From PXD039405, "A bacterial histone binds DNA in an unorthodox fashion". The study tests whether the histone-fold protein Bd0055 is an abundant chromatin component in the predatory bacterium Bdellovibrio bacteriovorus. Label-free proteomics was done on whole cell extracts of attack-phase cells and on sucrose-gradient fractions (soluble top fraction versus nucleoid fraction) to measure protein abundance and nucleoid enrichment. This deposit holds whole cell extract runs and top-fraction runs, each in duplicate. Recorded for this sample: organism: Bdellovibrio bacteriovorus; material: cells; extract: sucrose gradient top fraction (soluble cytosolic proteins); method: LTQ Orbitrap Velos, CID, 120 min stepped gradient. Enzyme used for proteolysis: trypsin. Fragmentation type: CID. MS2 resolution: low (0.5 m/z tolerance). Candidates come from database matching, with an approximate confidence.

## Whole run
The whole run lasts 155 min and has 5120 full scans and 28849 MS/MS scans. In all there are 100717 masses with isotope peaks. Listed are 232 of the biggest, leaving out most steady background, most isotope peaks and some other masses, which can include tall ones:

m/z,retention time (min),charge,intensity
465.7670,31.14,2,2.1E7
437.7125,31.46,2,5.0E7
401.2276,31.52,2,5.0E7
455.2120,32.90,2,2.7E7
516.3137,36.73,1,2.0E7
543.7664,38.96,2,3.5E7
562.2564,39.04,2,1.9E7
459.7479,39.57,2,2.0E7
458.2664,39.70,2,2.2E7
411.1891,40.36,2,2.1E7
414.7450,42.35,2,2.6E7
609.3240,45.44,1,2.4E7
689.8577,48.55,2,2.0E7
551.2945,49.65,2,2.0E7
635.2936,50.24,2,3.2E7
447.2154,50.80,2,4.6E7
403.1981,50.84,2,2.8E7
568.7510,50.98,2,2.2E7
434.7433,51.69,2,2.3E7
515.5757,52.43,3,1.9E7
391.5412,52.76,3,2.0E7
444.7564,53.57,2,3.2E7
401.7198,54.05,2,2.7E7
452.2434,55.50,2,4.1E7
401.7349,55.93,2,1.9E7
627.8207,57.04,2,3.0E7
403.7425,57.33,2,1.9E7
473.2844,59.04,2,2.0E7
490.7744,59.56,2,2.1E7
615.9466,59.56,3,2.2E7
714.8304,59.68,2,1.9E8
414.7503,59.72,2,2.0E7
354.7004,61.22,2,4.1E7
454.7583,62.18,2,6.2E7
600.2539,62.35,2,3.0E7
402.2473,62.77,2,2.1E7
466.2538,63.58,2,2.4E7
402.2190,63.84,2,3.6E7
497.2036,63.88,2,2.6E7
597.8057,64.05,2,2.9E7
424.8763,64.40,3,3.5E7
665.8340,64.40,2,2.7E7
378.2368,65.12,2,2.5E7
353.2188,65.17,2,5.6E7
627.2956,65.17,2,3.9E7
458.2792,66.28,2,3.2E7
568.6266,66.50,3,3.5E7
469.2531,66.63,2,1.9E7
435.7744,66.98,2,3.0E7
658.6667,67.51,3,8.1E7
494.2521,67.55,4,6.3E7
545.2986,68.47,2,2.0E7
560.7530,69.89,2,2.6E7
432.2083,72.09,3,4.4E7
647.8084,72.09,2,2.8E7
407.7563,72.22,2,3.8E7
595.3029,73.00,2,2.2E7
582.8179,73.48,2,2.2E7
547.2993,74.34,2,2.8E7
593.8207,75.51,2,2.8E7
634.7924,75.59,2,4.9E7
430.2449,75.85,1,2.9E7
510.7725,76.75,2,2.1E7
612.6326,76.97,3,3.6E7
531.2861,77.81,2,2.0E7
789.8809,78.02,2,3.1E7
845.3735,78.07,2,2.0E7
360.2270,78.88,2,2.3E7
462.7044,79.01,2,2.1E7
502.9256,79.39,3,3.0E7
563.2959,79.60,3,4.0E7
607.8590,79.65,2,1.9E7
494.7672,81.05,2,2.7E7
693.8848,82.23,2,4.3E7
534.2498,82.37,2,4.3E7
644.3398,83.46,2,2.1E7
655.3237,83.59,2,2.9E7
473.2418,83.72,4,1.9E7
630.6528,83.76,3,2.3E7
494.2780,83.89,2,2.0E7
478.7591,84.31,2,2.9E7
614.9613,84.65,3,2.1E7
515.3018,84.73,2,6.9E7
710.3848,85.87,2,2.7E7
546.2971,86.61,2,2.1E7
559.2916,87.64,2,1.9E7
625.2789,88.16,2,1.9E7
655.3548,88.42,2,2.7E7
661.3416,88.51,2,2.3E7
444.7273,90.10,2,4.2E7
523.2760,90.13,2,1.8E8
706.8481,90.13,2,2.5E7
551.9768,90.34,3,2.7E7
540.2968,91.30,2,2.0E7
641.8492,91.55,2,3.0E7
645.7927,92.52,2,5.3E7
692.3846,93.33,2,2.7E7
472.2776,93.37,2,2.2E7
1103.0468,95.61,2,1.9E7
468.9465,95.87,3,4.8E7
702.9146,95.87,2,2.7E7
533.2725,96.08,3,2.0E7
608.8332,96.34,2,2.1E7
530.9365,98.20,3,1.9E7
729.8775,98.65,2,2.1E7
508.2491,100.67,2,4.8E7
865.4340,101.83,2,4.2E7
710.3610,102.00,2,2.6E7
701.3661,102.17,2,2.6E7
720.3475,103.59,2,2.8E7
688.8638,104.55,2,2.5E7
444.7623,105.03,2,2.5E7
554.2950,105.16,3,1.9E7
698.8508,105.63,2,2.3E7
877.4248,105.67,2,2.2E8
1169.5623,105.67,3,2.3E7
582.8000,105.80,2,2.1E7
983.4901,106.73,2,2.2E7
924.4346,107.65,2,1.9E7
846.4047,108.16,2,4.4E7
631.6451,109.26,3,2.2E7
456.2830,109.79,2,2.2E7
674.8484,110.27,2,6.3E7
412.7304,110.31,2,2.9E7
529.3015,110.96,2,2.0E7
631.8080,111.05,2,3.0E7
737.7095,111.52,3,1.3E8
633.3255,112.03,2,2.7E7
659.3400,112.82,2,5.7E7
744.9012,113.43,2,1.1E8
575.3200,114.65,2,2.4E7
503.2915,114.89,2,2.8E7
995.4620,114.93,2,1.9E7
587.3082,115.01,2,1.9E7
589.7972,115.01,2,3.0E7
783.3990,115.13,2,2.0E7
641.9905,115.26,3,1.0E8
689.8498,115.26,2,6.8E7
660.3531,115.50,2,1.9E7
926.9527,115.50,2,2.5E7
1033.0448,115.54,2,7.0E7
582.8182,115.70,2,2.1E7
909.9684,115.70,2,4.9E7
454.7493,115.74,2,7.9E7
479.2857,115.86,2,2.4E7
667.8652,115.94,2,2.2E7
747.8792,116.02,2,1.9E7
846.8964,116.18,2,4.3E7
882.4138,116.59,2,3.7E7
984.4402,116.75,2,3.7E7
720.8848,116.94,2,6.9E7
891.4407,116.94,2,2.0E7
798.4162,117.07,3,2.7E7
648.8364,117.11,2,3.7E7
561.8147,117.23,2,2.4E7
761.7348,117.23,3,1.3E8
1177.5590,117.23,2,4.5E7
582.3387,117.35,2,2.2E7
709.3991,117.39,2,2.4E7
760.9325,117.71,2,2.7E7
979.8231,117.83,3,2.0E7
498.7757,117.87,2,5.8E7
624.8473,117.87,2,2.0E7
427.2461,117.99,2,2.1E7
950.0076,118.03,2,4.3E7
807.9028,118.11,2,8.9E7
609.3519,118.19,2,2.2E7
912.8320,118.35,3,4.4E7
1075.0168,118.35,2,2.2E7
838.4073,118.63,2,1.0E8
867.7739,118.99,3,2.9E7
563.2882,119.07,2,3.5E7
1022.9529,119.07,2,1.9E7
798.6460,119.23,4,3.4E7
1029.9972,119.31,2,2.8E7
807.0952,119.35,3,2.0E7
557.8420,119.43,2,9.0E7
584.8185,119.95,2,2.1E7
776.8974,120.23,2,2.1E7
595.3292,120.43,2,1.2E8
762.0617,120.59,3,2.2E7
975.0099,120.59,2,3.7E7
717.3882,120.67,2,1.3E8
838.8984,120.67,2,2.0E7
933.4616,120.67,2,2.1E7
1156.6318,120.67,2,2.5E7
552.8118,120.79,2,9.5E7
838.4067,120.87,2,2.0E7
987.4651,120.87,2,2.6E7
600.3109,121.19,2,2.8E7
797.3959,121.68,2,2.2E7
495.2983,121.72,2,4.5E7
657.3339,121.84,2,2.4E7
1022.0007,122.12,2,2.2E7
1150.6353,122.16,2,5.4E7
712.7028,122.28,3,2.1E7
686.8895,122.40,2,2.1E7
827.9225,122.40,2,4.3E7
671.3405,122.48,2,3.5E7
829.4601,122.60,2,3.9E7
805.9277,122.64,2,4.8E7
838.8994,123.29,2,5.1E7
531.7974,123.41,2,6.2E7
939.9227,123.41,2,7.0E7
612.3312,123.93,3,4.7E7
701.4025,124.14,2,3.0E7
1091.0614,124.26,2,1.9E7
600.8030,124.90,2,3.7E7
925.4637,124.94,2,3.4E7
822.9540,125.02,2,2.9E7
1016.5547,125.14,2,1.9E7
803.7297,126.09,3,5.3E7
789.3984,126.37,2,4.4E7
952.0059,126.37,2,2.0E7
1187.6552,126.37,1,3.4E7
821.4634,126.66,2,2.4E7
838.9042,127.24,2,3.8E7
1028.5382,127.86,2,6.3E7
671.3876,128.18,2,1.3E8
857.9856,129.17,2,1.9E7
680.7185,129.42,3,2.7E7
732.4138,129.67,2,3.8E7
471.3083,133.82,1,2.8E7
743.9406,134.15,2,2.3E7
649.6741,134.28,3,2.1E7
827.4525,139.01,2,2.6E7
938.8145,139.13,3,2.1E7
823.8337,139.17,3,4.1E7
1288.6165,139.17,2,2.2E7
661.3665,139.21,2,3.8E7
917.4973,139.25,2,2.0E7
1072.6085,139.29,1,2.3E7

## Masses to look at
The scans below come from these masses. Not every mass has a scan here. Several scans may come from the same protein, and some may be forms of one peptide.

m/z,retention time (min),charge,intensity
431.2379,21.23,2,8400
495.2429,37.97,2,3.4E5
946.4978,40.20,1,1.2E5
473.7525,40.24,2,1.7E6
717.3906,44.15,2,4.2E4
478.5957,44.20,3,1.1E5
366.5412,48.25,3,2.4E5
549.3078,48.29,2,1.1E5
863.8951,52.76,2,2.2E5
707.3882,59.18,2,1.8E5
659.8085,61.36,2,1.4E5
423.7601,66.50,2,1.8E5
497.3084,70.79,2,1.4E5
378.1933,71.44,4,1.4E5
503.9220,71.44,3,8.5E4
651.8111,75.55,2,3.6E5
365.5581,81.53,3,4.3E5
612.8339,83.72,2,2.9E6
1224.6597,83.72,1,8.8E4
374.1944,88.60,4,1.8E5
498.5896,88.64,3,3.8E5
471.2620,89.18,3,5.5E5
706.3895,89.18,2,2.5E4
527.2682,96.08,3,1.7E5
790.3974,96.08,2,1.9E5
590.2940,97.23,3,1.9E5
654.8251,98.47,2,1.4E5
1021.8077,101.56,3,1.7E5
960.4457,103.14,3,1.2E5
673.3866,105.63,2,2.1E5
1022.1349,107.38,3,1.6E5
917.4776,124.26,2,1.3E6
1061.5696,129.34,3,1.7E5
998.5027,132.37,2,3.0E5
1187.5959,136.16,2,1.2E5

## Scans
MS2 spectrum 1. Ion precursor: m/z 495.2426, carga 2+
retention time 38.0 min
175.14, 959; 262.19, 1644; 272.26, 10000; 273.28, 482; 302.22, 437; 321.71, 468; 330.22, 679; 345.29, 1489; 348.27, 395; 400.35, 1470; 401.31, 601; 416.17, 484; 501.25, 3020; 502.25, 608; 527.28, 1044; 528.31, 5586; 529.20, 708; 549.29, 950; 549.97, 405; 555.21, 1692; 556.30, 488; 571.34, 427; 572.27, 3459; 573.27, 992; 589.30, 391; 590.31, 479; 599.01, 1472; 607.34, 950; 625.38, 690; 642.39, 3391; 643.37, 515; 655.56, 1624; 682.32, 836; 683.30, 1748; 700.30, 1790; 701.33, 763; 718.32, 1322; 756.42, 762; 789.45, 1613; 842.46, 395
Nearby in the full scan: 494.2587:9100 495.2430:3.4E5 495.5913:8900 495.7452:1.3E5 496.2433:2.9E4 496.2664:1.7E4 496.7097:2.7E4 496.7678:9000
Labelled peaks:
y2 272.26
y5 528.31
b6-H2O 572.27
y6 642.39
b5-H2O 501.25
b7-H2O 700.30
y7 789.45
y3 400.35
b7 718.32
y1 175.14
y5 13C 529.20
y6-NH3 625.38
b3-H2O 330.22
y6 13C 643.37
b6 590.31
y6(2+) 321.71
y8-H2O 842.46
b3 348.27
Proposed peptides: {"EAFNGAQPR": "confident"}

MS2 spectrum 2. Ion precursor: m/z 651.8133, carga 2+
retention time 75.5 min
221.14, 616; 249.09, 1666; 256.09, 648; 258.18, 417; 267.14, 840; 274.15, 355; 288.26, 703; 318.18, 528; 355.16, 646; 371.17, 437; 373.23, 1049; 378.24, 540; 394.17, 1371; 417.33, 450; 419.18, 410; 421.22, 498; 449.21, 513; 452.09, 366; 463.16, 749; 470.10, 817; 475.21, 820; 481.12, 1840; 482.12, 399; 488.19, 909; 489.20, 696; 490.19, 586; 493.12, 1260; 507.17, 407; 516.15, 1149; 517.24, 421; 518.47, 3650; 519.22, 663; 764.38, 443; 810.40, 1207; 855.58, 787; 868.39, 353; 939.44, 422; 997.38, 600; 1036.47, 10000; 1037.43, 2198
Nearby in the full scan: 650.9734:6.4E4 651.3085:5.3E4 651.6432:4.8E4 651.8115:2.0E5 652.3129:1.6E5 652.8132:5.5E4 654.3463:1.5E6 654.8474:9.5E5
Labelled peaks:
y8 1036.47
y8(2+) 518.47
y8 13C 1037.43
b2-H2O 249.09
b6(2+) 394.17
b4 493.12
y6 810.40
y4 516.15
b2 267.14
b4-H2O 475.21
y7(2+) 470.10
y2 288.26
b8-H2O 997.38
y3 417.33
y7 939.44
y4 13C 517.24
b7-H2O 868.39
Proposed peptides: {"EHPEYMVELR": "confident"}

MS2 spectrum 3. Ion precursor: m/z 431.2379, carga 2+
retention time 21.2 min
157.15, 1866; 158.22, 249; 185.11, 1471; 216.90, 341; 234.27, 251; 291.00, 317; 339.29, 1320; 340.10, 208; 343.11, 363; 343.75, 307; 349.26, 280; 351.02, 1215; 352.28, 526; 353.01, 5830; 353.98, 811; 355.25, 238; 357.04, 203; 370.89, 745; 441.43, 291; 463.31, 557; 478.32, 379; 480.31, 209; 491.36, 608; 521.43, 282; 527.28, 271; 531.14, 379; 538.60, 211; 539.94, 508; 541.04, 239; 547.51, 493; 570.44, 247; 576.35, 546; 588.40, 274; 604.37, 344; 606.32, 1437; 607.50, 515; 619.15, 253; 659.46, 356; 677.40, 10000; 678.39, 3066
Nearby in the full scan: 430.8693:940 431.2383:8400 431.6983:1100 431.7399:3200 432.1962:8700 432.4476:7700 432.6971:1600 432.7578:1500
Labelled peaks:
y6 677.40
y6 13C 678.39
a2 157.15
b2 185.11
y5 606.32
y6(2+) 339.29
y4 491.36
y5 13C 607.50
y5-H2O 588.40
Proposed peptides: {"AIADDTKK": "fairly confident"}

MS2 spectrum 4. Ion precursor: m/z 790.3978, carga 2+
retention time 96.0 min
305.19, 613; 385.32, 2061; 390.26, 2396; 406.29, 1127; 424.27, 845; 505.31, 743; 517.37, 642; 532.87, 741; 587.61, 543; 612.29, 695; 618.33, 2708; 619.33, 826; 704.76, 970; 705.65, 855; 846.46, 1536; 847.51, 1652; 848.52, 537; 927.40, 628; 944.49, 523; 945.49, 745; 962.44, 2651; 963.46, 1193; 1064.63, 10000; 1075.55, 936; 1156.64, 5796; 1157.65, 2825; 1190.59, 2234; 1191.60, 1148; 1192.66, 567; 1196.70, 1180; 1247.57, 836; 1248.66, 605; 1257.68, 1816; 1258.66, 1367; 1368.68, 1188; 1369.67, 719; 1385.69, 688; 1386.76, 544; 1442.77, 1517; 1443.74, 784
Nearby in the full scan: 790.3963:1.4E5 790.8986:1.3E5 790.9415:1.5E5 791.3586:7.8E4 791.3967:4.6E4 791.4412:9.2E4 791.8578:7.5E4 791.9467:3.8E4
Labelled peaks:
y10 1156.64
y10 13C 1157.65
y5 or b6-NH3 618.33
b9 962.44
y3 390.26
b11 1190.59
y11 1257.68
b8 847.51
y7 846.46
y13 1442.77
y11 13C 1258.66
b9 13C 963.46
y12-NH3 1368.68
b11 13C 1191.60
b4-H2O 406.29
b10 1075.55
b4 424.27
b12 1247.57
y13 13C 1443.74
y4 505.31
y12-NH3 13C 1369.67
y12 1385.69
y8-H2O 927.40
b3-H2O 305.19
b12 13C 1248.66
y12 13C 1386.76
b8 13C 848.52
b9-H2O 944.49
Proposed peptides: {"HGQTPNVIDIDGWK": "confident"}

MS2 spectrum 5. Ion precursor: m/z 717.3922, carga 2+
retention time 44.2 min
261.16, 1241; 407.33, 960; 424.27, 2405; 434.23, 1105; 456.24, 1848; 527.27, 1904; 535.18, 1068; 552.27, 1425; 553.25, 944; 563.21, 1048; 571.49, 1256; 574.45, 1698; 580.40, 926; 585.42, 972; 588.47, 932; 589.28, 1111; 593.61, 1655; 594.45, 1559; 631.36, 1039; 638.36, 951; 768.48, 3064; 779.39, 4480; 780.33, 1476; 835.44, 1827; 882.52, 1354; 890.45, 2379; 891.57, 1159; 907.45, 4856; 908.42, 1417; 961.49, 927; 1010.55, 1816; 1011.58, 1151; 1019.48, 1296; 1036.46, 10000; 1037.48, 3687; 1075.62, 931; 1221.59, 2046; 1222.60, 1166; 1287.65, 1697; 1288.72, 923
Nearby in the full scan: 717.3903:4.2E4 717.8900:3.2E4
Labelled peaks:
y8 1036.46
y7 907.45
y6 779.39
y8 13C 1037.48
b6 768.48
y3 424.27
y7-NH3 890.45
y9 1221.59
b4 527.27
b8 1010.55
b10 1287.65
y6 13C 780.33
y4 552.27
y7 13C 908.42
b7 882.52
y8-NH3 1019.48
y2 261.16
y9 13C 1222.60
y7-NH3 13C 891.57
b8 13C 1011.58
y4-NH3 535.18
b5-NH3 638.36
b10 13C 1288.72
Proposed peptides: {"VLK(+57.02)EQINQYNK": "fairly confident"}

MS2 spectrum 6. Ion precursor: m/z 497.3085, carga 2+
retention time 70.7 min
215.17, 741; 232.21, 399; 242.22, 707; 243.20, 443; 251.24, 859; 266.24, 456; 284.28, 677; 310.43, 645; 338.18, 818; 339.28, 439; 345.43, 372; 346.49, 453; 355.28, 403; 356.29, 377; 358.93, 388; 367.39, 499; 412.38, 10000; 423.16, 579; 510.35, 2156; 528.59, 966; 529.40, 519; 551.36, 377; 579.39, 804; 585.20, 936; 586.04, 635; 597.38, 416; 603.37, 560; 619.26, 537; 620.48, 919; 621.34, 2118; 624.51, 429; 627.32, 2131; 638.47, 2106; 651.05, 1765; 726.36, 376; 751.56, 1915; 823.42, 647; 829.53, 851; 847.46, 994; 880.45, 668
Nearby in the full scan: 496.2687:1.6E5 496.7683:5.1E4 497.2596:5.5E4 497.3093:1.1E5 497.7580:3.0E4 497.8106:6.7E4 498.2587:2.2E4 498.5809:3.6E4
Labelled peaks:
y4 510.35
y5-NH3 621.34
y5 638.47
y6 751.56
b7 847.46
y5-H2O 620.48
b7-H2O 829.53
b3-H2O 338.18
b5-H2O 579.39
a2 215.17
y2 284.28
y2-H2O 266.24
b2 243.20
b5 597.38
b3 356.29
Proposed peptides: {"EIIQILHK": "confident"}

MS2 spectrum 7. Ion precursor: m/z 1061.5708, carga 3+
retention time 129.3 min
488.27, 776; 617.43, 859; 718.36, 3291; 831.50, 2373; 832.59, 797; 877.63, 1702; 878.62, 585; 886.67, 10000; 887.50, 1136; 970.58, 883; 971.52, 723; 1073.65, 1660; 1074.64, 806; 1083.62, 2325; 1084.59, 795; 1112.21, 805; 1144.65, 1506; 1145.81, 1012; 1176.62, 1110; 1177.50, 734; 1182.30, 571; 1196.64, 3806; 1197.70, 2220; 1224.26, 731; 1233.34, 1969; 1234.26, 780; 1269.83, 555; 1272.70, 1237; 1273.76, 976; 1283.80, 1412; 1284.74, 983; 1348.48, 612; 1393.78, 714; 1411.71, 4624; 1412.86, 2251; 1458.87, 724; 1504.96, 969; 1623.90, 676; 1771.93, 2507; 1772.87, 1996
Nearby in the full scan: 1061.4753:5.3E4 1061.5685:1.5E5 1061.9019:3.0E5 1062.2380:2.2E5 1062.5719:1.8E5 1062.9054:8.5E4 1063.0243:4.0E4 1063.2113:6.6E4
Labelled peaks:
y16(2+) 886.67
b13 1411.71
b11 1196.64
y6 718.36
y16 1771.93
y7 831.50
b10 1083.62
b13 13C 1412.86
b11 13C 1197.70
y16 13C 1772.87
b23(2+) 1233.34
y16-H2O(2+) 877.63
y9 1073.65
y10 1144.65
b12 or b24(2+) 1283.80
y11 1272.70
b22(2+) 1176.62
y10 13C 1145.81
y11 13C 1273.76
b28(2+) 1504.96
b9 970.58
y5 617.43
y9 13C 1074.64
b21(2+) 1112.21
y7 13C 832.59
b10 13C 1084.59
y4 488.27
b23-H2O(2+) 1224.26
y13 1458.87
b13-H2O 1393.78
b15 1623.90
b25(2+) 1348.48
Proposed peptides: {"KLGVNTEDLLISQPDTGEQALEITETLVR": "confident"}

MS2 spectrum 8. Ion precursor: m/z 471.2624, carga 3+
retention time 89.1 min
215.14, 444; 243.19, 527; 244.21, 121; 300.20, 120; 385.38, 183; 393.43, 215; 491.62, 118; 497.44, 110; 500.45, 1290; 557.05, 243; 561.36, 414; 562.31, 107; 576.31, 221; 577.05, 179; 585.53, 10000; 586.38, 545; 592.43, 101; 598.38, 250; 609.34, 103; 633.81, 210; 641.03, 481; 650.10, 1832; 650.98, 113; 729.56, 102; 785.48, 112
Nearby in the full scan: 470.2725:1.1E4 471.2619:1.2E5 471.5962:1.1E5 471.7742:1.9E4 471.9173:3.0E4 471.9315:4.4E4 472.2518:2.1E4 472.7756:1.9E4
Labelled peaks:
y11(2+) 585.53
y12(2+) 650.10
y9(2+) 500.45
b2 243.19
y12-H2O(2+) 641.03
a2 215.14
y5 561.36
y10(2+) 557.05
y11-H2O(2+) 576.31
b3 300.20
y7 785.48
y5 13C 562.31
Proposed peptides: {"IEGLTLSHPAFAR": "confident"}

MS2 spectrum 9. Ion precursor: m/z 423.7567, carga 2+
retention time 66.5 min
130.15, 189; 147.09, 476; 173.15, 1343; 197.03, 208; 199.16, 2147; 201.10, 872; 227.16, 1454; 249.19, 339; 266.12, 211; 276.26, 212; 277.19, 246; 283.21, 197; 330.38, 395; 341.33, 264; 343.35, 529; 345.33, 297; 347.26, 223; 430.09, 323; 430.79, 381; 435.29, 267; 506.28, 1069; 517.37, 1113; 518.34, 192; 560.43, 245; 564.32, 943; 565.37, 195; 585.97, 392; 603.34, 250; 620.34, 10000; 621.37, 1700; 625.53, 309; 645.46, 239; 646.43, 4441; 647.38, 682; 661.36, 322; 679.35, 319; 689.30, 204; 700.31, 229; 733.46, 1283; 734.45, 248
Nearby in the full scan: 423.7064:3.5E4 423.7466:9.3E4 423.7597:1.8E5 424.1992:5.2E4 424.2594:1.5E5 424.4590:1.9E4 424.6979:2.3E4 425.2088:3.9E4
Labelled peaks:
y5 620.34
a2 199.16
y5 13C 621.37
b2 227.16
y6 733.46
y4 506.28
y3 343.35
y1 147.09
b3 341.33
y5-NH3 603.34
y6 13C 734.45
b6 700.31
y1-NH3 130.15
Proposed peptides: {"LLNYPVK": "confident"}

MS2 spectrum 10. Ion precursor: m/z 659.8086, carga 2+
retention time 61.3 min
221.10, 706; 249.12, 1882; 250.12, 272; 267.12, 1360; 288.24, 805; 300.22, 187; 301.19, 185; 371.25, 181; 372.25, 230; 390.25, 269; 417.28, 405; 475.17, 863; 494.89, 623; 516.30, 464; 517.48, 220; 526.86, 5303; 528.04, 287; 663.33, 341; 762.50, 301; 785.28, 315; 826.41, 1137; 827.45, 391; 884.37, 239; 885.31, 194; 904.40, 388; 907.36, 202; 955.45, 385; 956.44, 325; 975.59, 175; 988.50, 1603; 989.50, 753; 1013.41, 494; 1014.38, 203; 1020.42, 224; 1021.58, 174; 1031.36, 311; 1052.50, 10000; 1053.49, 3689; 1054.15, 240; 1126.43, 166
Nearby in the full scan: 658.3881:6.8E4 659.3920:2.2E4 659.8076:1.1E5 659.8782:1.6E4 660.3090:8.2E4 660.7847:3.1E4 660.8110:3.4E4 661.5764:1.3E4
Against scan 2, this peptide measures about 15.99 Da heavier. Recurring here: that scan's b2, y2, y3 and y4. Moved by the same mass, divided by the ion's charge: scan 2's y6 to 826.41, y7 to 955.45, y8 to 1052.50, y8(2+) to 526.86.
Labelled peaks:
y8 1052.50
y8(2+) 526.86
y8 13C 1053.49
b2-H2O 249.12
b2 267.12
y6 826.41
b4-H2O 475.17
y2 288.24
b8-H2O 1013.41
y4 516.30
y3 417.28
y6 13C 827.45
y7 955.45
y5 663.33
b6-H2O 785.28
b8 1031.36
b7-H2O 884.37
b8-H2O 13C 1014.38
b9-H2O 1126.43
Proposed peptides: {"EHPEYM(+15.99)VELR": "confident"}

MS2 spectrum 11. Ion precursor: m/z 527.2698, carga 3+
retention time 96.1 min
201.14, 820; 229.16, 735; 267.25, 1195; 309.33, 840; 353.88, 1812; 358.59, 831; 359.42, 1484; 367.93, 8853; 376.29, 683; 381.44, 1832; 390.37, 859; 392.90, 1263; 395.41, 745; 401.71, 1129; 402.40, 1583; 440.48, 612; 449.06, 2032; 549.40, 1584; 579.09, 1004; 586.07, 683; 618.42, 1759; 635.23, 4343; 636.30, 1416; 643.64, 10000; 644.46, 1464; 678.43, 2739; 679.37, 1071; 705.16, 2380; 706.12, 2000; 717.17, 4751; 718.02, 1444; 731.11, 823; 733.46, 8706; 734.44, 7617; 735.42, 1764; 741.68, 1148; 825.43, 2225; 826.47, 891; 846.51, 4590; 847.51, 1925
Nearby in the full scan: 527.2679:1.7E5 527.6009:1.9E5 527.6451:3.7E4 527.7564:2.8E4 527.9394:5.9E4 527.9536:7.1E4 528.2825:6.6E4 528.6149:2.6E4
Labelled peaks:
b7(2+) 367.93
y6 733.46
b13(2+) 717.17
y7 846.51
b6 635.23
y5 618.42
b6 13C 636.30
y10(2+) 579.09
y3 390.37
Proposed peptides: {"HGQTPNVIDIDGWK": "confident"}

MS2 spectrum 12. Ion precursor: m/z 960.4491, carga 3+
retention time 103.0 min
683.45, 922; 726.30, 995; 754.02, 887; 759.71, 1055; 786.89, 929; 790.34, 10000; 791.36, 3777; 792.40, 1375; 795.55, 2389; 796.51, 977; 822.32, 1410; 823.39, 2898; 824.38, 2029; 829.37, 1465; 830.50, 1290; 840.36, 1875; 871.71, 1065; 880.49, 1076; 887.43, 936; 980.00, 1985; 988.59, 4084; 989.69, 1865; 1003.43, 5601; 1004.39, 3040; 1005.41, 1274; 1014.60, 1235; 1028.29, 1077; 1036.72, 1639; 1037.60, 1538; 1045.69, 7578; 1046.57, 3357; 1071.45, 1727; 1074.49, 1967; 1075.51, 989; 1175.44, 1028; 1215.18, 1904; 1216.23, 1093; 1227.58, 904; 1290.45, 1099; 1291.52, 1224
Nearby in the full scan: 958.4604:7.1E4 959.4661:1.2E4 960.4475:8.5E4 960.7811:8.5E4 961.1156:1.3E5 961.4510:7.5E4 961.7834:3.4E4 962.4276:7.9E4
Labelled peaks: none
Proposed peptides: unidentified

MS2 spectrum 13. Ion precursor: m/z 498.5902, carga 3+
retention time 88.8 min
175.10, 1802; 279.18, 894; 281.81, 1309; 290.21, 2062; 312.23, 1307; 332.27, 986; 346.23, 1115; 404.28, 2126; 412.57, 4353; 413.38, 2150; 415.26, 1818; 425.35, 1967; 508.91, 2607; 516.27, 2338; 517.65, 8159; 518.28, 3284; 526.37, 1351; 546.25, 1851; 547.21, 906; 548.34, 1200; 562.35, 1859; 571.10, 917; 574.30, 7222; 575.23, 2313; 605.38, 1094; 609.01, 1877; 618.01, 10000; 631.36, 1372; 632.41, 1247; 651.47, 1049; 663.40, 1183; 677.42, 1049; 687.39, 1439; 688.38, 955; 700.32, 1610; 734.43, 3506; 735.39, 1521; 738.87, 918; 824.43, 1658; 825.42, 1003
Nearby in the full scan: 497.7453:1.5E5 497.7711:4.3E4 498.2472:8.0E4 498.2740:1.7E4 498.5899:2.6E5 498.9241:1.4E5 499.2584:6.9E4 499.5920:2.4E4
Labelled peaks:
y10(2+) 618.01
y8(2+) 517.65
y9(2+) 574.30
y10(3+) 412.57
y3 425.35
y4 562.35
y1 175.10
b6-H2O 700.32
b9-H2O(2+) 526.37
y4(2+) 281.81
y2 312.23
y5 663.40
b11-H2O(2+) 651.47
y5(2+) 332.27
Proposed peptides: {"QMSLEELTHLHR": "confident"}

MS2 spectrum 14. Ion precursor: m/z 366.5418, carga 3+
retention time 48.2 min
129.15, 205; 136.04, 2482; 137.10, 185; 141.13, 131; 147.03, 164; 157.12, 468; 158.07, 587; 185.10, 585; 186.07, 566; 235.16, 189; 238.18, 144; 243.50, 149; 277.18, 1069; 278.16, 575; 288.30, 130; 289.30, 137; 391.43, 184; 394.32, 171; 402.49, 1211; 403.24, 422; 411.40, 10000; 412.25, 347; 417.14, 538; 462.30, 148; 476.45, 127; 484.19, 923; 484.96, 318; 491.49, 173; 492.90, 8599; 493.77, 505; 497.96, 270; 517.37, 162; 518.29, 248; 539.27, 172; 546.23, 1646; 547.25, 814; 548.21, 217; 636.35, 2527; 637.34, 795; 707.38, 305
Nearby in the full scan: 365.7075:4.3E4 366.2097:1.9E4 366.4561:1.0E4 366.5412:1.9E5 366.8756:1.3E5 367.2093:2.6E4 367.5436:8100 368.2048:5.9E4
Labelled peaks:
y8(2+) 411.40
y9(2+) 492.90
y6 636.35
immonium Y 136.04
y4 or y8-H2O(2+) 402.49
b2 277.18
y9-NH3(2+) or y9-H2O(2+) 484.19
y6 13C 637.34
y7 707.38
y1-H2O 129.15
Proposed peptides: {"LYNAPHLAAK": "confident"}

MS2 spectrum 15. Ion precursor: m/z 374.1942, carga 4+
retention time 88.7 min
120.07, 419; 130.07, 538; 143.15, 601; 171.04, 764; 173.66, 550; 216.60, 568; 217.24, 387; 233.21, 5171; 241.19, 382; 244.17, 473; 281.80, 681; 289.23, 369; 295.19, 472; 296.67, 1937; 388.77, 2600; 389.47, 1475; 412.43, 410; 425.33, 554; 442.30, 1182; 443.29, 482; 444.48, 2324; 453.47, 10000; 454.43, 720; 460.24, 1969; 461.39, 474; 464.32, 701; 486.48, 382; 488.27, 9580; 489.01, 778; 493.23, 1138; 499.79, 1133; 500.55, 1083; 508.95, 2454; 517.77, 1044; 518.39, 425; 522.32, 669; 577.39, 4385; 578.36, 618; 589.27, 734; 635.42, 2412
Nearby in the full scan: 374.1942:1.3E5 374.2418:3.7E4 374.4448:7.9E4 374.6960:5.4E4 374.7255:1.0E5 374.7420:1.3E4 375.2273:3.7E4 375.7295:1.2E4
Labelled peaks:
y7(2+) 453.47
y6(2+) 388.77
y8-H2O(2+) 508.95
y7-H2O(2+) 444.48
b4 460.24
b4-H2O 442.30
y8(2+) 517.77
b5 589.27
y3 425.33
b4 13C 461.39
Proposed peptides: {"QMSLEELTHLHR": "confident"}

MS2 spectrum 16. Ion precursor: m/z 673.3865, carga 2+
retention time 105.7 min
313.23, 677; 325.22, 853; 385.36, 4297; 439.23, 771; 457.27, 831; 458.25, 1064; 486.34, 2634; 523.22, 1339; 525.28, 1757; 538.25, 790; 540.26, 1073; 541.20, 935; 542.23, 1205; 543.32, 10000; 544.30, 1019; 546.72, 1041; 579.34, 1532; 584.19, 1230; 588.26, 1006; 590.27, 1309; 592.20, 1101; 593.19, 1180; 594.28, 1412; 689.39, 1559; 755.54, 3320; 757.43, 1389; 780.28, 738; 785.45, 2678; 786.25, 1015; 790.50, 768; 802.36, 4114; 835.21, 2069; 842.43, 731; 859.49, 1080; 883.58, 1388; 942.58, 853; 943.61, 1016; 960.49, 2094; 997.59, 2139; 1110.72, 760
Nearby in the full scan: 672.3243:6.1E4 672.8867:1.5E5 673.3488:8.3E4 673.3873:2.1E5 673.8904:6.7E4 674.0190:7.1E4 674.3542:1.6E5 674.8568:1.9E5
Labelled peaks:
y5 543.32
y3 385.36
b7 802.36
y7 755.54
b7-NH3 785.45
y4 486.34
y9 997.59
b9 960.49
y5-H2O 525.28
b6 689.39
y8 883.58
b5 590.27
b8 859.49
y5 13C 544.30
b7-NH3 13C 786.25
b9-H2O 942.58
y10 1110.72
b8-NH3 842.43
Proposed peptides: {"AYLNQVIGTPIR isolated at M+1": "confident"}

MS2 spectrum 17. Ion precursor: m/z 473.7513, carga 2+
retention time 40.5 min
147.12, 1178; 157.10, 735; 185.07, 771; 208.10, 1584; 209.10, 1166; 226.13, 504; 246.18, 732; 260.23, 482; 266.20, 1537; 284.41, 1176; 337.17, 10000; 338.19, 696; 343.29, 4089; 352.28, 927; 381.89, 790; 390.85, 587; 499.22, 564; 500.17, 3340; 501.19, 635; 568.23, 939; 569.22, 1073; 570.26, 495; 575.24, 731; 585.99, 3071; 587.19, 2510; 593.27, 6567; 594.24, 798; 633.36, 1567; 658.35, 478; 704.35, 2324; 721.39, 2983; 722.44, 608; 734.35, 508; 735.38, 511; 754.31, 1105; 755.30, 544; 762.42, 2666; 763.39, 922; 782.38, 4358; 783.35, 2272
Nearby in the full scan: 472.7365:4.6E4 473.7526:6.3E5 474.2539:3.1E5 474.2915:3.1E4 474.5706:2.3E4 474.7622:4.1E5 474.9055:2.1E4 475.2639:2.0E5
Labelled peaks:
b3-NH3 337.17
y5 593.27
b7-H2O 782.38
y3 343.29
b4-NH3 500.17
y6 721.39
y6-NH3 704.35
b2-H2O 208.10
y1 147.12
y6-H2O(2+) 352.28
y5 13C 594.24
y2 246.18
y5-H2O 575.24
b4-NH3 13C 501.19
y6 13C 722.44
b4-H2O 499.22
b2 226.13
Proposed peptides: {"QPQYSPVK": "confident"}

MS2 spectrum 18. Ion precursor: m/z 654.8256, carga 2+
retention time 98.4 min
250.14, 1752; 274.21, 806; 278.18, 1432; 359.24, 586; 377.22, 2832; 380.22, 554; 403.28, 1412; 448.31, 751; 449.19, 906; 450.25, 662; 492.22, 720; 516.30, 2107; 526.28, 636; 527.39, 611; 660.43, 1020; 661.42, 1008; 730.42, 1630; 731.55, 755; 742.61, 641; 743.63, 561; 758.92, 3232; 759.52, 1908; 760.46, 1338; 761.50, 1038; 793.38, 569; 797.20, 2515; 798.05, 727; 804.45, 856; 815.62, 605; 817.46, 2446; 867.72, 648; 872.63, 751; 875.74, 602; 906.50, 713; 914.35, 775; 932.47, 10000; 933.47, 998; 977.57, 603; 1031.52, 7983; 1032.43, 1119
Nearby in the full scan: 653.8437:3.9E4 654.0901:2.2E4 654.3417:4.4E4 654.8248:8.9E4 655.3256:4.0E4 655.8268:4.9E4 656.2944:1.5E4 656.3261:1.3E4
Labelled peaks:
y8 932.47
y9 1031.52
b3 377.22
y7 817.46
y4 516.30
a2 250.14
y6 730.42
b2 278.18
y3 403.28
y9 13C 1032.43
y8 13C 933.47
y2 274.21
y6 13C 731.55
b4 492.22
b8 906.50
b3-H2O 359.24
b7 793.38
Proposed peptides: {"NYVDSVDIEVR": "confident"}

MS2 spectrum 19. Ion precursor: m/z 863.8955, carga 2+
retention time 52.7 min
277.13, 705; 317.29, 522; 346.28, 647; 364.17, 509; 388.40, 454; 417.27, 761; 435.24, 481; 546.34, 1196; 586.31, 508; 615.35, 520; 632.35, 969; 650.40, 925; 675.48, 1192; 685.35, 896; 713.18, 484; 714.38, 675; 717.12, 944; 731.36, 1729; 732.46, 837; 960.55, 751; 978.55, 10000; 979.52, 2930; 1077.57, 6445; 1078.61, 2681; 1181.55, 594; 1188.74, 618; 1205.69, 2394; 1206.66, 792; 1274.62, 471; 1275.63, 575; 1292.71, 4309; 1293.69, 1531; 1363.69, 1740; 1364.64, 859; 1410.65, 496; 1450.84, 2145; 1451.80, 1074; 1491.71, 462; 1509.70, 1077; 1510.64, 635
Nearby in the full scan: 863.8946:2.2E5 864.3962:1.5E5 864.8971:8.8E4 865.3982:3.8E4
Labelled peaks:
y10 978.55
y11 1077.57
y13 1292.71
y10 13C 979.52
y11 13C 1078.61
y12 1205.69
y15 1450.84
y14 1363.69
b7-H2O 731.36
y13 13C 1293.69
y6 546.34
y7 675.48
b15 1509.70
y15 13C 1451.80
b6-H2O 632.35
y15-H2O(2+) 717.12
b6 650.40
y14 13C 1364.64
b7-H2O 13C 732.46
y12 13C 1206.66
b4-H2O 417.27
y10-H2O 960.55
b2 277.13
b3-H2O 346.28
b15 13C 1510.64
y12-NH3 1188.74
b11 1181.55
y13-NH3 1275.63
y3 317.29
b3 364.17
b14 1410.65
b4 435.24
y13-H2O 1274.62
b15-H2O 1491.71
y4 388.40
Proposed peptides: {"M(+15.99)ESASQVESSEGTAVAK": "confident"}

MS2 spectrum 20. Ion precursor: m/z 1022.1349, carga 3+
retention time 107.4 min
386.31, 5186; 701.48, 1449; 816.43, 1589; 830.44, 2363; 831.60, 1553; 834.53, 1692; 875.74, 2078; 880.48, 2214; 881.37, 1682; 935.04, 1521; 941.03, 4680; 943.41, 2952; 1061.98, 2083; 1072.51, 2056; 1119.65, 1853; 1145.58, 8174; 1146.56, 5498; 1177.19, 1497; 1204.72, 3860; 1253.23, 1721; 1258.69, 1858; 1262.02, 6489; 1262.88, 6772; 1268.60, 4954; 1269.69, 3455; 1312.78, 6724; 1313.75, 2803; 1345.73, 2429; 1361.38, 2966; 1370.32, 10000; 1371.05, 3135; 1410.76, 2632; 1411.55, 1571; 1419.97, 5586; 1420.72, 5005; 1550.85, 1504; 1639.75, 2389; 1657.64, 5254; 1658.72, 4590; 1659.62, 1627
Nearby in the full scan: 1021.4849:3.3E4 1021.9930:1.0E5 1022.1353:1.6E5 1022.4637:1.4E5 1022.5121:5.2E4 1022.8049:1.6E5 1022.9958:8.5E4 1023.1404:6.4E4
Labelled peaks:
y26(2+) 1370.32
y25(2+) 1312.78
y24(2+) 1262.02
y27(2+) 1419.97
y4 386.31
y12 1268.60
y23(2+) 1204.72
y12 13C 1269.69
y9 943.41
y8 830.44
y25(3+) 875.74
y10 1072.51
y21(2+) 1119.65
y24-H2O(2+) 1253.23
b16(2+) 834.53
y8 13C 831.60
y7 701.48
Proposed peptides: {"LLVDTNGNN(+0.98)GEDHEGTEPVEIEAEDAAPK": "leaning", "LLVDTN(+0.98)GNNGEDHEGTEPVEIEAEDAAPK": "doubtful"}
Localization is not certain.

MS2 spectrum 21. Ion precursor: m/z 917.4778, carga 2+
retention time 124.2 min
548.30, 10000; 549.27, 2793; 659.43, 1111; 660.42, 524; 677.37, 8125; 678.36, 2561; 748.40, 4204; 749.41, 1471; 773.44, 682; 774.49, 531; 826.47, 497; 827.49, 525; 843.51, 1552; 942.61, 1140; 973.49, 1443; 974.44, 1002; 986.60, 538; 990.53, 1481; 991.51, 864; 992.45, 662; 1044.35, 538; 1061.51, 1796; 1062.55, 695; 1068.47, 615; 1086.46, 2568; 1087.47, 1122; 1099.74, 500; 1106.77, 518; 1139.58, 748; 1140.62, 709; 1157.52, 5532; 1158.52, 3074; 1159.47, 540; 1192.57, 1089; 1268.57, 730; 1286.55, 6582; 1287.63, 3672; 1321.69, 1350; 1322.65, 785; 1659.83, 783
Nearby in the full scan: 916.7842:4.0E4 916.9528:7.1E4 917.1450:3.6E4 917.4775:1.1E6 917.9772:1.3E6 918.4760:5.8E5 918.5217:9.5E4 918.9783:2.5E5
Labelled peaks:
y4 548.30
y5 677.37
b12 1286.55
b11 1157.52
y6 748.40
b12 13C 1287.63
b11 13C 1158.52
y4 13C 549.27
b10 1086.46
y5 13C 678.36
y9 1061.51
y7-H2O 843.51
y8 990.53
y6 13C 749.41
b9 973.49
y11 1321.69
b10 13C 1087.47
y5-H2O 659.43
y10 1192.57
b9 13C 974.44
y8 13C 991.51
y11 13C 1322.65
b15 1659.83
b11-H2O 1139.58
b12-H2O 1268.57
y9 13C 1062.55
b7 773.44
b10-H2O 1068.47
b8-NH3 827.49
b8-H2O 826.47
Proposed peptides: {"VQTAIEMAEIAEPYIR": "confident"}

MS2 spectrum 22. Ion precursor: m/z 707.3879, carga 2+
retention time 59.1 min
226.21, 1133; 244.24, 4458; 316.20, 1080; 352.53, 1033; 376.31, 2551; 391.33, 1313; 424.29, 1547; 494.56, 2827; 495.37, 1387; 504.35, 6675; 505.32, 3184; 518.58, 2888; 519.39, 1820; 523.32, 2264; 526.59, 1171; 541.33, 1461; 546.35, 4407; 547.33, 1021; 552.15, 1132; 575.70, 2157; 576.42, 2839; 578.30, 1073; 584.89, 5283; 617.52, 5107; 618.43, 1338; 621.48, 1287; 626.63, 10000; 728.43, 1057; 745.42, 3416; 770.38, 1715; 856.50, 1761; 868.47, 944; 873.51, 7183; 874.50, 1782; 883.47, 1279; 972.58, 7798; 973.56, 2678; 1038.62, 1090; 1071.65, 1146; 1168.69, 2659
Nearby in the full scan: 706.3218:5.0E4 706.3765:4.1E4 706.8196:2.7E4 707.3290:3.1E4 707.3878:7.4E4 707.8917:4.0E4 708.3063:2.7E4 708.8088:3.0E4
Labelled peaks:
y9 972.58
y8 873.51
y11(2+) 584.89
y6 617.52
y5 546.35
y7 745.42
y9 13C 973.56
y11 1168.69
y3 376.31
b6-H2O 523.32
y8 13C 874.50
y8-NH3 856.50
b5-H2O 424.29
b6 541.33
y6 13C 618.43
y10 1071.65
b11 1038.62
y7-NH3 728.43
y5 13C 547.33
b9 868.47
Proposed peptides: {"SGTPVVQQAGLTQK": "confident"}

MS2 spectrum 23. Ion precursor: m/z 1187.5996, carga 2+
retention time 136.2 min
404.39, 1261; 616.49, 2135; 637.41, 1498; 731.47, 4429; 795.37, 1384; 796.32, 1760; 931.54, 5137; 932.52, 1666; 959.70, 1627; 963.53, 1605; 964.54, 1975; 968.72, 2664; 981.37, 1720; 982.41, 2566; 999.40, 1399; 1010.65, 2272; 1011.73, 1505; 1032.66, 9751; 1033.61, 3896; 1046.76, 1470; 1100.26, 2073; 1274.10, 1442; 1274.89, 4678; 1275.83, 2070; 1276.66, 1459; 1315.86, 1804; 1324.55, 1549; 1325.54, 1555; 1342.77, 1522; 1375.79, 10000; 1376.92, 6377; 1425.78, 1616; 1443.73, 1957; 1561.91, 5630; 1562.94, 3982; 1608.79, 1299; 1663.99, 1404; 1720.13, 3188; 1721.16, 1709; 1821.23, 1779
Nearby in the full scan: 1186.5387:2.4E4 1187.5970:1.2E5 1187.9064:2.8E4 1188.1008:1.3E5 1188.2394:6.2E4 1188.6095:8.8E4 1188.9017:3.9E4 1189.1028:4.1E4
Labelled peaks:
y13 1375.79
y10 1032.66
y13 13C 1376.92
y14 1561.91
y9 931.54
y12 1274.89
y7 731.47
y14 13C 1562.94
y10 13C 1033.61
y16 1720.13
b8-NH3 982.41
y6 616.49
y12 13C 1275.83
b12 1443.73
y17 1821.23
b7-NH3 796.32
b8-H2O 981.37
y16 13C 1721.16
y9 13C 932.52
b12-H2O 1425.78
b11-NH3 1325.54
b11-H2O 1324.55
b11 1342.77
b5-H2O 637.41
b8 999.40
b7-H2O 795.37
y4 404.39
Proposed peptides: {"EYFNTGTWTEITSLDIVSLGK": "confident"}

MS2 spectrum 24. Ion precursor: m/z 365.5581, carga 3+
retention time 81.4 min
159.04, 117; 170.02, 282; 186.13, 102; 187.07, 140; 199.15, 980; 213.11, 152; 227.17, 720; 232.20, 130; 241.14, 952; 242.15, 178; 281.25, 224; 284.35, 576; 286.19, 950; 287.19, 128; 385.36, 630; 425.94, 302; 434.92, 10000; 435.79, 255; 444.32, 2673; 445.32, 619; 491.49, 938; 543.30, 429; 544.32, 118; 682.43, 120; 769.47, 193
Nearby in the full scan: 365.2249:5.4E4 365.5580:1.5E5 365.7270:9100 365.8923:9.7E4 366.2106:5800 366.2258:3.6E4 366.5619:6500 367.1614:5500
Labelled peaks:
y8(2+) 434.92
a2 199.15
y9(2+) 491.49
b2 227.17
y8-H2O(2+) 425.94
y7 769.47
y6 682.43
Proposed peptides: {"IIVSDLHLGK": "confident"}

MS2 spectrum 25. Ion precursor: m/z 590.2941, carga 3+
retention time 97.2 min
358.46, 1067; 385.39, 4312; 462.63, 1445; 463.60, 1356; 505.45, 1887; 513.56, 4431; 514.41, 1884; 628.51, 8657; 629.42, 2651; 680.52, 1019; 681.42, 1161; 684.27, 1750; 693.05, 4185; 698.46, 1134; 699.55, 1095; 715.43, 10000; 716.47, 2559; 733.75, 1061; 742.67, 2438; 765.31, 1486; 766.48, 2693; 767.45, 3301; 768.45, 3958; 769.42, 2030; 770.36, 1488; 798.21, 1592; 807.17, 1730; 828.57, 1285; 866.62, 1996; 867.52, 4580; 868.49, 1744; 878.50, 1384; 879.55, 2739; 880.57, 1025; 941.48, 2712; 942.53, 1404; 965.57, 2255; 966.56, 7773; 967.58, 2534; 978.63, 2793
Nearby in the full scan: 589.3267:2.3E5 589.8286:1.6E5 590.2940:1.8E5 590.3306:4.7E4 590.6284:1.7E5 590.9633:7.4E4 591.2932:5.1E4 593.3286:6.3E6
Labelled peaks:
y6 715.43
y5 628.51
y4 513.56
y3 385.39
b13(2+) 693.05
b9 941.48
y5 13C 629.42
y6 13C 716.47
y13(2+) 742.67
y4 13C 514.41
b15(2+) 798.21
y7 828.57
y6-NH3 698.46
y6(2+) 358.46
Proposed peptides: {"DGIFHAEGNLSDQPLR": "confident"}

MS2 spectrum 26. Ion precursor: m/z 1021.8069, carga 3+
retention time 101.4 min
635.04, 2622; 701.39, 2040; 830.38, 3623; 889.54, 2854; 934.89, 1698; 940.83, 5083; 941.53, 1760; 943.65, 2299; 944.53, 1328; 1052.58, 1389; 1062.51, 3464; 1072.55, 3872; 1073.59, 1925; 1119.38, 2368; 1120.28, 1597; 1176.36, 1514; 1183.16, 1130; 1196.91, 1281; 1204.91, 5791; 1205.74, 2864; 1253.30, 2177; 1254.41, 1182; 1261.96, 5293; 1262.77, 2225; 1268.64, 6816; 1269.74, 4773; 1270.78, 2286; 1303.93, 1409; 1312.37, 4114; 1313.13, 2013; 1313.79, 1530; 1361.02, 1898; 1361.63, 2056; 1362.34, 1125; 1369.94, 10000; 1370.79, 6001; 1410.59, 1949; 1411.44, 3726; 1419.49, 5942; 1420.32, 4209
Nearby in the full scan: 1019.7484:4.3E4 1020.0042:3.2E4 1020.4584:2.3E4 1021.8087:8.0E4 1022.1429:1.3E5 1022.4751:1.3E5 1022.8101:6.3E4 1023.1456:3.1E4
Labelled peaks:
y26(2+) 1369.94
y12 1268.64
y27(2+) 1419.49
y23(2+) 1204.91
y24(2+) 1261.96
y12 13C 1269.74
y25(2+) 1312.37
y10 1072.55
y8 830.38
b17-H2O(2+) 889.54
y12(2+) 635.04
y21(2+) 1119.38
y9 943.65
b13-H2O 1361.63
y7 701.39
b27(2+) or y27-NH3(2+) 1410.59
y10 13C 1073.59
b9 941.53
y22(2+) 1176.36
y9 13C 944.53
Proposed peptides: {"LLVDTNGNNGEDHEGTEPVEIEAEDAAPK": "confident"}

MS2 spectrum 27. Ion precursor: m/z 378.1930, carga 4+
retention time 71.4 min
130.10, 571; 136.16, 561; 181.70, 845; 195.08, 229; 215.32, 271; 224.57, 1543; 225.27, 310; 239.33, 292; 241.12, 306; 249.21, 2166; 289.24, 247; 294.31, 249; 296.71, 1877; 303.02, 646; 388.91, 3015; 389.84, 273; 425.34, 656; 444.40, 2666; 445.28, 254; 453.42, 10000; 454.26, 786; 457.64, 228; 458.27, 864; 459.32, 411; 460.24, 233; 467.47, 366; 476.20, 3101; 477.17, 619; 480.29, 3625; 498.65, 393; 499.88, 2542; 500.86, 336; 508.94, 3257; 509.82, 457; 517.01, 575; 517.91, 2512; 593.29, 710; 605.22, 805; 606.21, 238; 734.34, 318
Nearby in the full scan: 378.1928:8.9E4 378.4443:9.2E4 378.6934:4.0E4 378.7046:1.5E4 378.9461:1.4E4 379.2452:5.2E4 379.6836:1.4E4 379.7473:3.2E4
Against scan 15, the neutral mass is about 16.00 Da heavier. Shared peaks include scan 15's y3, y6(2+), y7(2+) and y8(2+). Moved by the same mass: scan 15's b4 to 476.20, b5 to 605.22.
Labelled peaks:
y7(2+) 453.42
y8-H2O(2+) 508.94
b4 476.20
y6(2+) 388.91
y7-H2O(2+) 444.40
y8(2+) 517.91
y7-H2O(3+) 296.71
b4-H2O 458.27
b5 605.22
y3 425.34
b4 13C 477.17
b6 734.34
b5 13C 606.21
Proposed peptides: {"QM(+15.99)SLEELTHLHR": "fairly confident"}

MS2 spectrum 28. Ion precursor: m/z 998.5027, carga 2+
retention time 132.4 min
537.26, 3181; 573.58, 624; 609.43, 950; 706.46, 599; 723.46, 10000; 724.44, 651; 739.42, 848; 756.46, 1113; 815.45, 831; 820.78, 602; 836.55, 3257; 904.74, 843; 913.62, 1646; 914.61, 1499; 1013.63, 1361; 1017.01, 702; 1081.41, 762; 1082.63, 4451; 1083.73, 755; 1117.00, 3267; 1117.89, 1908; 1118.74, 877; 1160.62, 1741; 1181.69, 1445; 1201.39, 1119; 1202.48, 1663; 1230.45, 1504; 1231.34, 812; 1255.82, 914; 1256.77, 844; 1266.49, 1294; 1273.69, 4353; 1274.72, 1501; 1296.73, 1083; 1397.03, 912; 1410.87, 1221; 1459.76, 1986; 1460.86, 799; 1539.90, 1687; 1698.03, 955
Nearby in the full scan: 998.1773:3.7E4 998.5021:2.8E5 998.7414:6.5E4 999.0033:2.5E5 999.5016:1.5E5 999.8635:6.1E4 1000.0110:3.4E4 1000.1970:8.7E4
Labelled peaks:
y5 723.46
y8 1082.63
b12 1273.69
y6 836.55
y4 537.26
b13 1459.76
b11 1160.62
y12 1539.90
y15(2+) 913.62
b12 13C 1274.72
y9 1181.69
b10 1013.63
y11 1410.87
y10 1296.73
y14 1698.03
b12-H2O 1255.82
b12-H2O 13C 1256.77
y15-H2O(2+) 904.74
b8 815.45
b13 13C 1460.86
y8 13C 1083.73
y5 13C 724.44
Proposed peptides: {"AVQSAENDVVFIWNTFR": "confident"}

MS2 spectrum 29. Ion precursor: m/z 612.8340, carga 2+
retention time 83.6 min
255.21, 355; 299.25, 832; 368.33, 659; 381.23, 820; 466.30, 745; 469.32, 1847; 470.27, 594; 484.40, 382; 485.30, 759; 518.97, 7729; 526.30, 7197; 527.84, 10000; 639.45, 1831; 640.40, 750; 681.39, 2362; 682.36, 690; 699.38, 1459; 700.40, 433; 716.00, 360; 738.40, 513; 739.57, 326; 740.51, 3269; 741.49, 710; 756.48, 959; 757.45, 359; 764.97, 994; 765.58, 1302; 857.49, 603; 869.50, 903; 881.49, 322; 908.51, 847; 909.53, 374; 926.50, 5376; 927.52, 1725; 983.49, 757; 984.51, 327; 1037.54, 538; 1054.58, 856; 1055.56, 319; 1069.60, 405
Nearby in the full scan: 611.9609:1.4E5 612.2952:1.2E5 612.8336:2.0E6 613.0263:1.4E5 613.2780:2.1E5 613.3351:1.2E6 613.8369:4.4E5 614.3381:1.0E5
Labelled peaks:
y10(2+) 527.84
y10-H2O(2+) 518.97
y5 526.30
y9 926.50
y7 740.51
b7-H2O 681.39
y4 469.32
y6 639.45
y9 13C 927.52
b7 699.38
b8 756.48
y8 869.50
y10 1054.58
y9-H2O 908.51
b3 299.25
b5 485.30
y6 13C 640.40
y7 13C 741.49
y3 368.33
b9 857.49
y4 13C 470.27
y10-NH3 1037.54
b8-H2O 738.40
b7 13C 700.40
b11 1069.60
y9-H2O 13C 909.53
b8 13C 757.45
y2 255.21
y10 13C 1055.56
Proposed peptides: {"AVQGETIGTLVH": "confident"}

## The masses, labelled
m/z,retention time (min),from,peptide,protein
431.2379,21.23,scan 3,AIADDTKK,atpA
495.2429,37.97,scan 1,EAFNGAQPR,Putative amidohydrolase (Q6MPB5)
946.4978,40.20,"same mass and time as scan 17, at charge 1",QPQYSPVK,atpA
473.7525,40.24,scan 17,QPQYSPVK,atpA
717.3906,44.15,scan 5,VLK(+57.02)EQINQYNK,atpA
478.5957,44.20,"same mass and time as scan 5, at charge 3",VLK(+57.02)EQINQYNK,atpA
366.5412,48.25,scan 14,LYNAPHLAAK,aroA
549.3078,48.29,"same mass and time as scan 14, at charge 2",LYNAPHLAAK,aroA
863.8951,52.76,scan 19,M(+15.99)ESASQVESSEGTAVAK,Uncharacterized protein (Q6MPV0)
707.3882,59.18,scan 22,SGTPVVQQAGLTQK,Pirin family protein (Q6MH72)
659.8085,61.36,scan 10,EHPEYM(+15.99)VELR,recA
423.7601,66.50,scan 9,LLNYPVK,aroA
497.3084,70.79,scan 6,EIIQILHK,macB
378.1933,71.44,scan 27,QM(+15.99)SLEELTHLHR,yqiD
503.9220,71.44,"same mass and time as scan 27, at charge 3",QM(+15.99)SLEELTHLHR,yqiD
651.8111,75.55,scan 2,EHPEYMVELR,recA
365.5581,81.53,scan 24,IIVSDLHLGK,Uncharacterized protein (Q6MPV0)
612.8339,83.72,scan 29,AVQGETIGTLVH,pyrH
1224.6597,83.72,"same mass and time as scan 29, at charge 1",AVQGETIGTLVH,pyrH
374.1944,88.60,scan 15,QMSLEELTHLHR,yqiD
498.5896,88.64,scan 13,QMSLEELTHLHR,yqiD
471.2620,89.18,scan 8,IEGLTLSHPAFAR,Putative amidohydrolase (Q6MPB5)
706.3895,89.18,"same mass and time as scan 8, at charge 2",IEGLTLSHPAFAR,Putative amidohydrolase (Q6MPB5)
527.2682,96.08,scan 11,HGQTPNVIDIDGWK,Putative amidohydrolase (Q6MPB5)
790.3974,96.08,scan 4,HGQTPNVIDIDGWK,Putative amidohydrolase (Q6MPB5)
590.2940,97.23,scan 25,DGIFHAEGNLSDQPLR,Pirin family protein (Q6MH72)
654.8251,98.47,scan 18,NYVDSVDIEVR,macB
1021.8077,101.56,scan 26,LLVDTNGNNGEDHEGTEPVEIEAEDAAPK,recA
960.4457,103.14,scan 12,unassigned,-
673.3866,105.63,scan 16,AYLNQVIGTPIR isolated at M+1,Uncharacterized protein (Q6MPV0)
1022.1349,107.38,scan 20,LLVDTNGNN(+0.98)GEDHEGTEPVEIEAEDAAPK (site uncertain),recA
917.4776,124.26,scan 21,VQTAIEMAEIAEPYIR,pyrH
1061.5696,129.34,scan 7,KLGVNTEDLLISQPDTGEQALEITETLVR,recA
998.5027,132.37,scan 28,AVQSAENDVVFIWNTFR,Methyltransferase (Q6MP88)
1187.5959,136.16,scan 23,EYFNTGTWTEITSLDIVSLGK,Uncharacterized protein (Q6MPV0)

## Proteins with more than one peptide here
- Scans 1, 4, 8 and 11: 3 peptides of Putative amidohydrolase (Bd0943, Q6MPB5). These scans cover residues 31-39, 58-70 and 136-149 of its 276 residues.
- Scans 2, 7, 10, 20 and 26: 3 peptides of Protein RecA (recA, P62212). These scans cover residues 116-144, 321-330 and 342-370 of its 377 residues.
- Scans 3, 5 and 17: 3 peptides of ATP synthase subunit alpha (atpA, Q6MGM5). These scans cover residues 13-23, 424-431 and 482-489 of its 507 residues.
- Scans 6 and 18: 2 peptides of Macrolide export ATP-binding/permease protein MacB (macB, Q6MPX9). These scans cover residues 177-184 and 464-474 of its 650 residues.
- Scans 9 and 14: 2 peptides of 3-phosphoshikimate 1-carboxyvinyltransferase (aroA, Q6MHP5). These scans cover residues 228-234 and 298-307 of its 394 residues.
- Scans 16, 19, 23 and 24: 4 peptides of Uncharacterized protein (Bd0740, Q6MPV0). These scans cover residues 1-17, 26-35, 149-160 and 321-341 of its 379 residues.
- Scans 21 and 29: 2 peptides of Uridylate kinase (pyrH, Q6MGY5). These scans cover residues 101-116 and 226-237 of its 237 residues.
- Scans 22 and 25: 2 peptides of Pirin family protein (Bd3684, Q6MH72). These scans cover residues 104-119 and 131-144 of its 229 residues.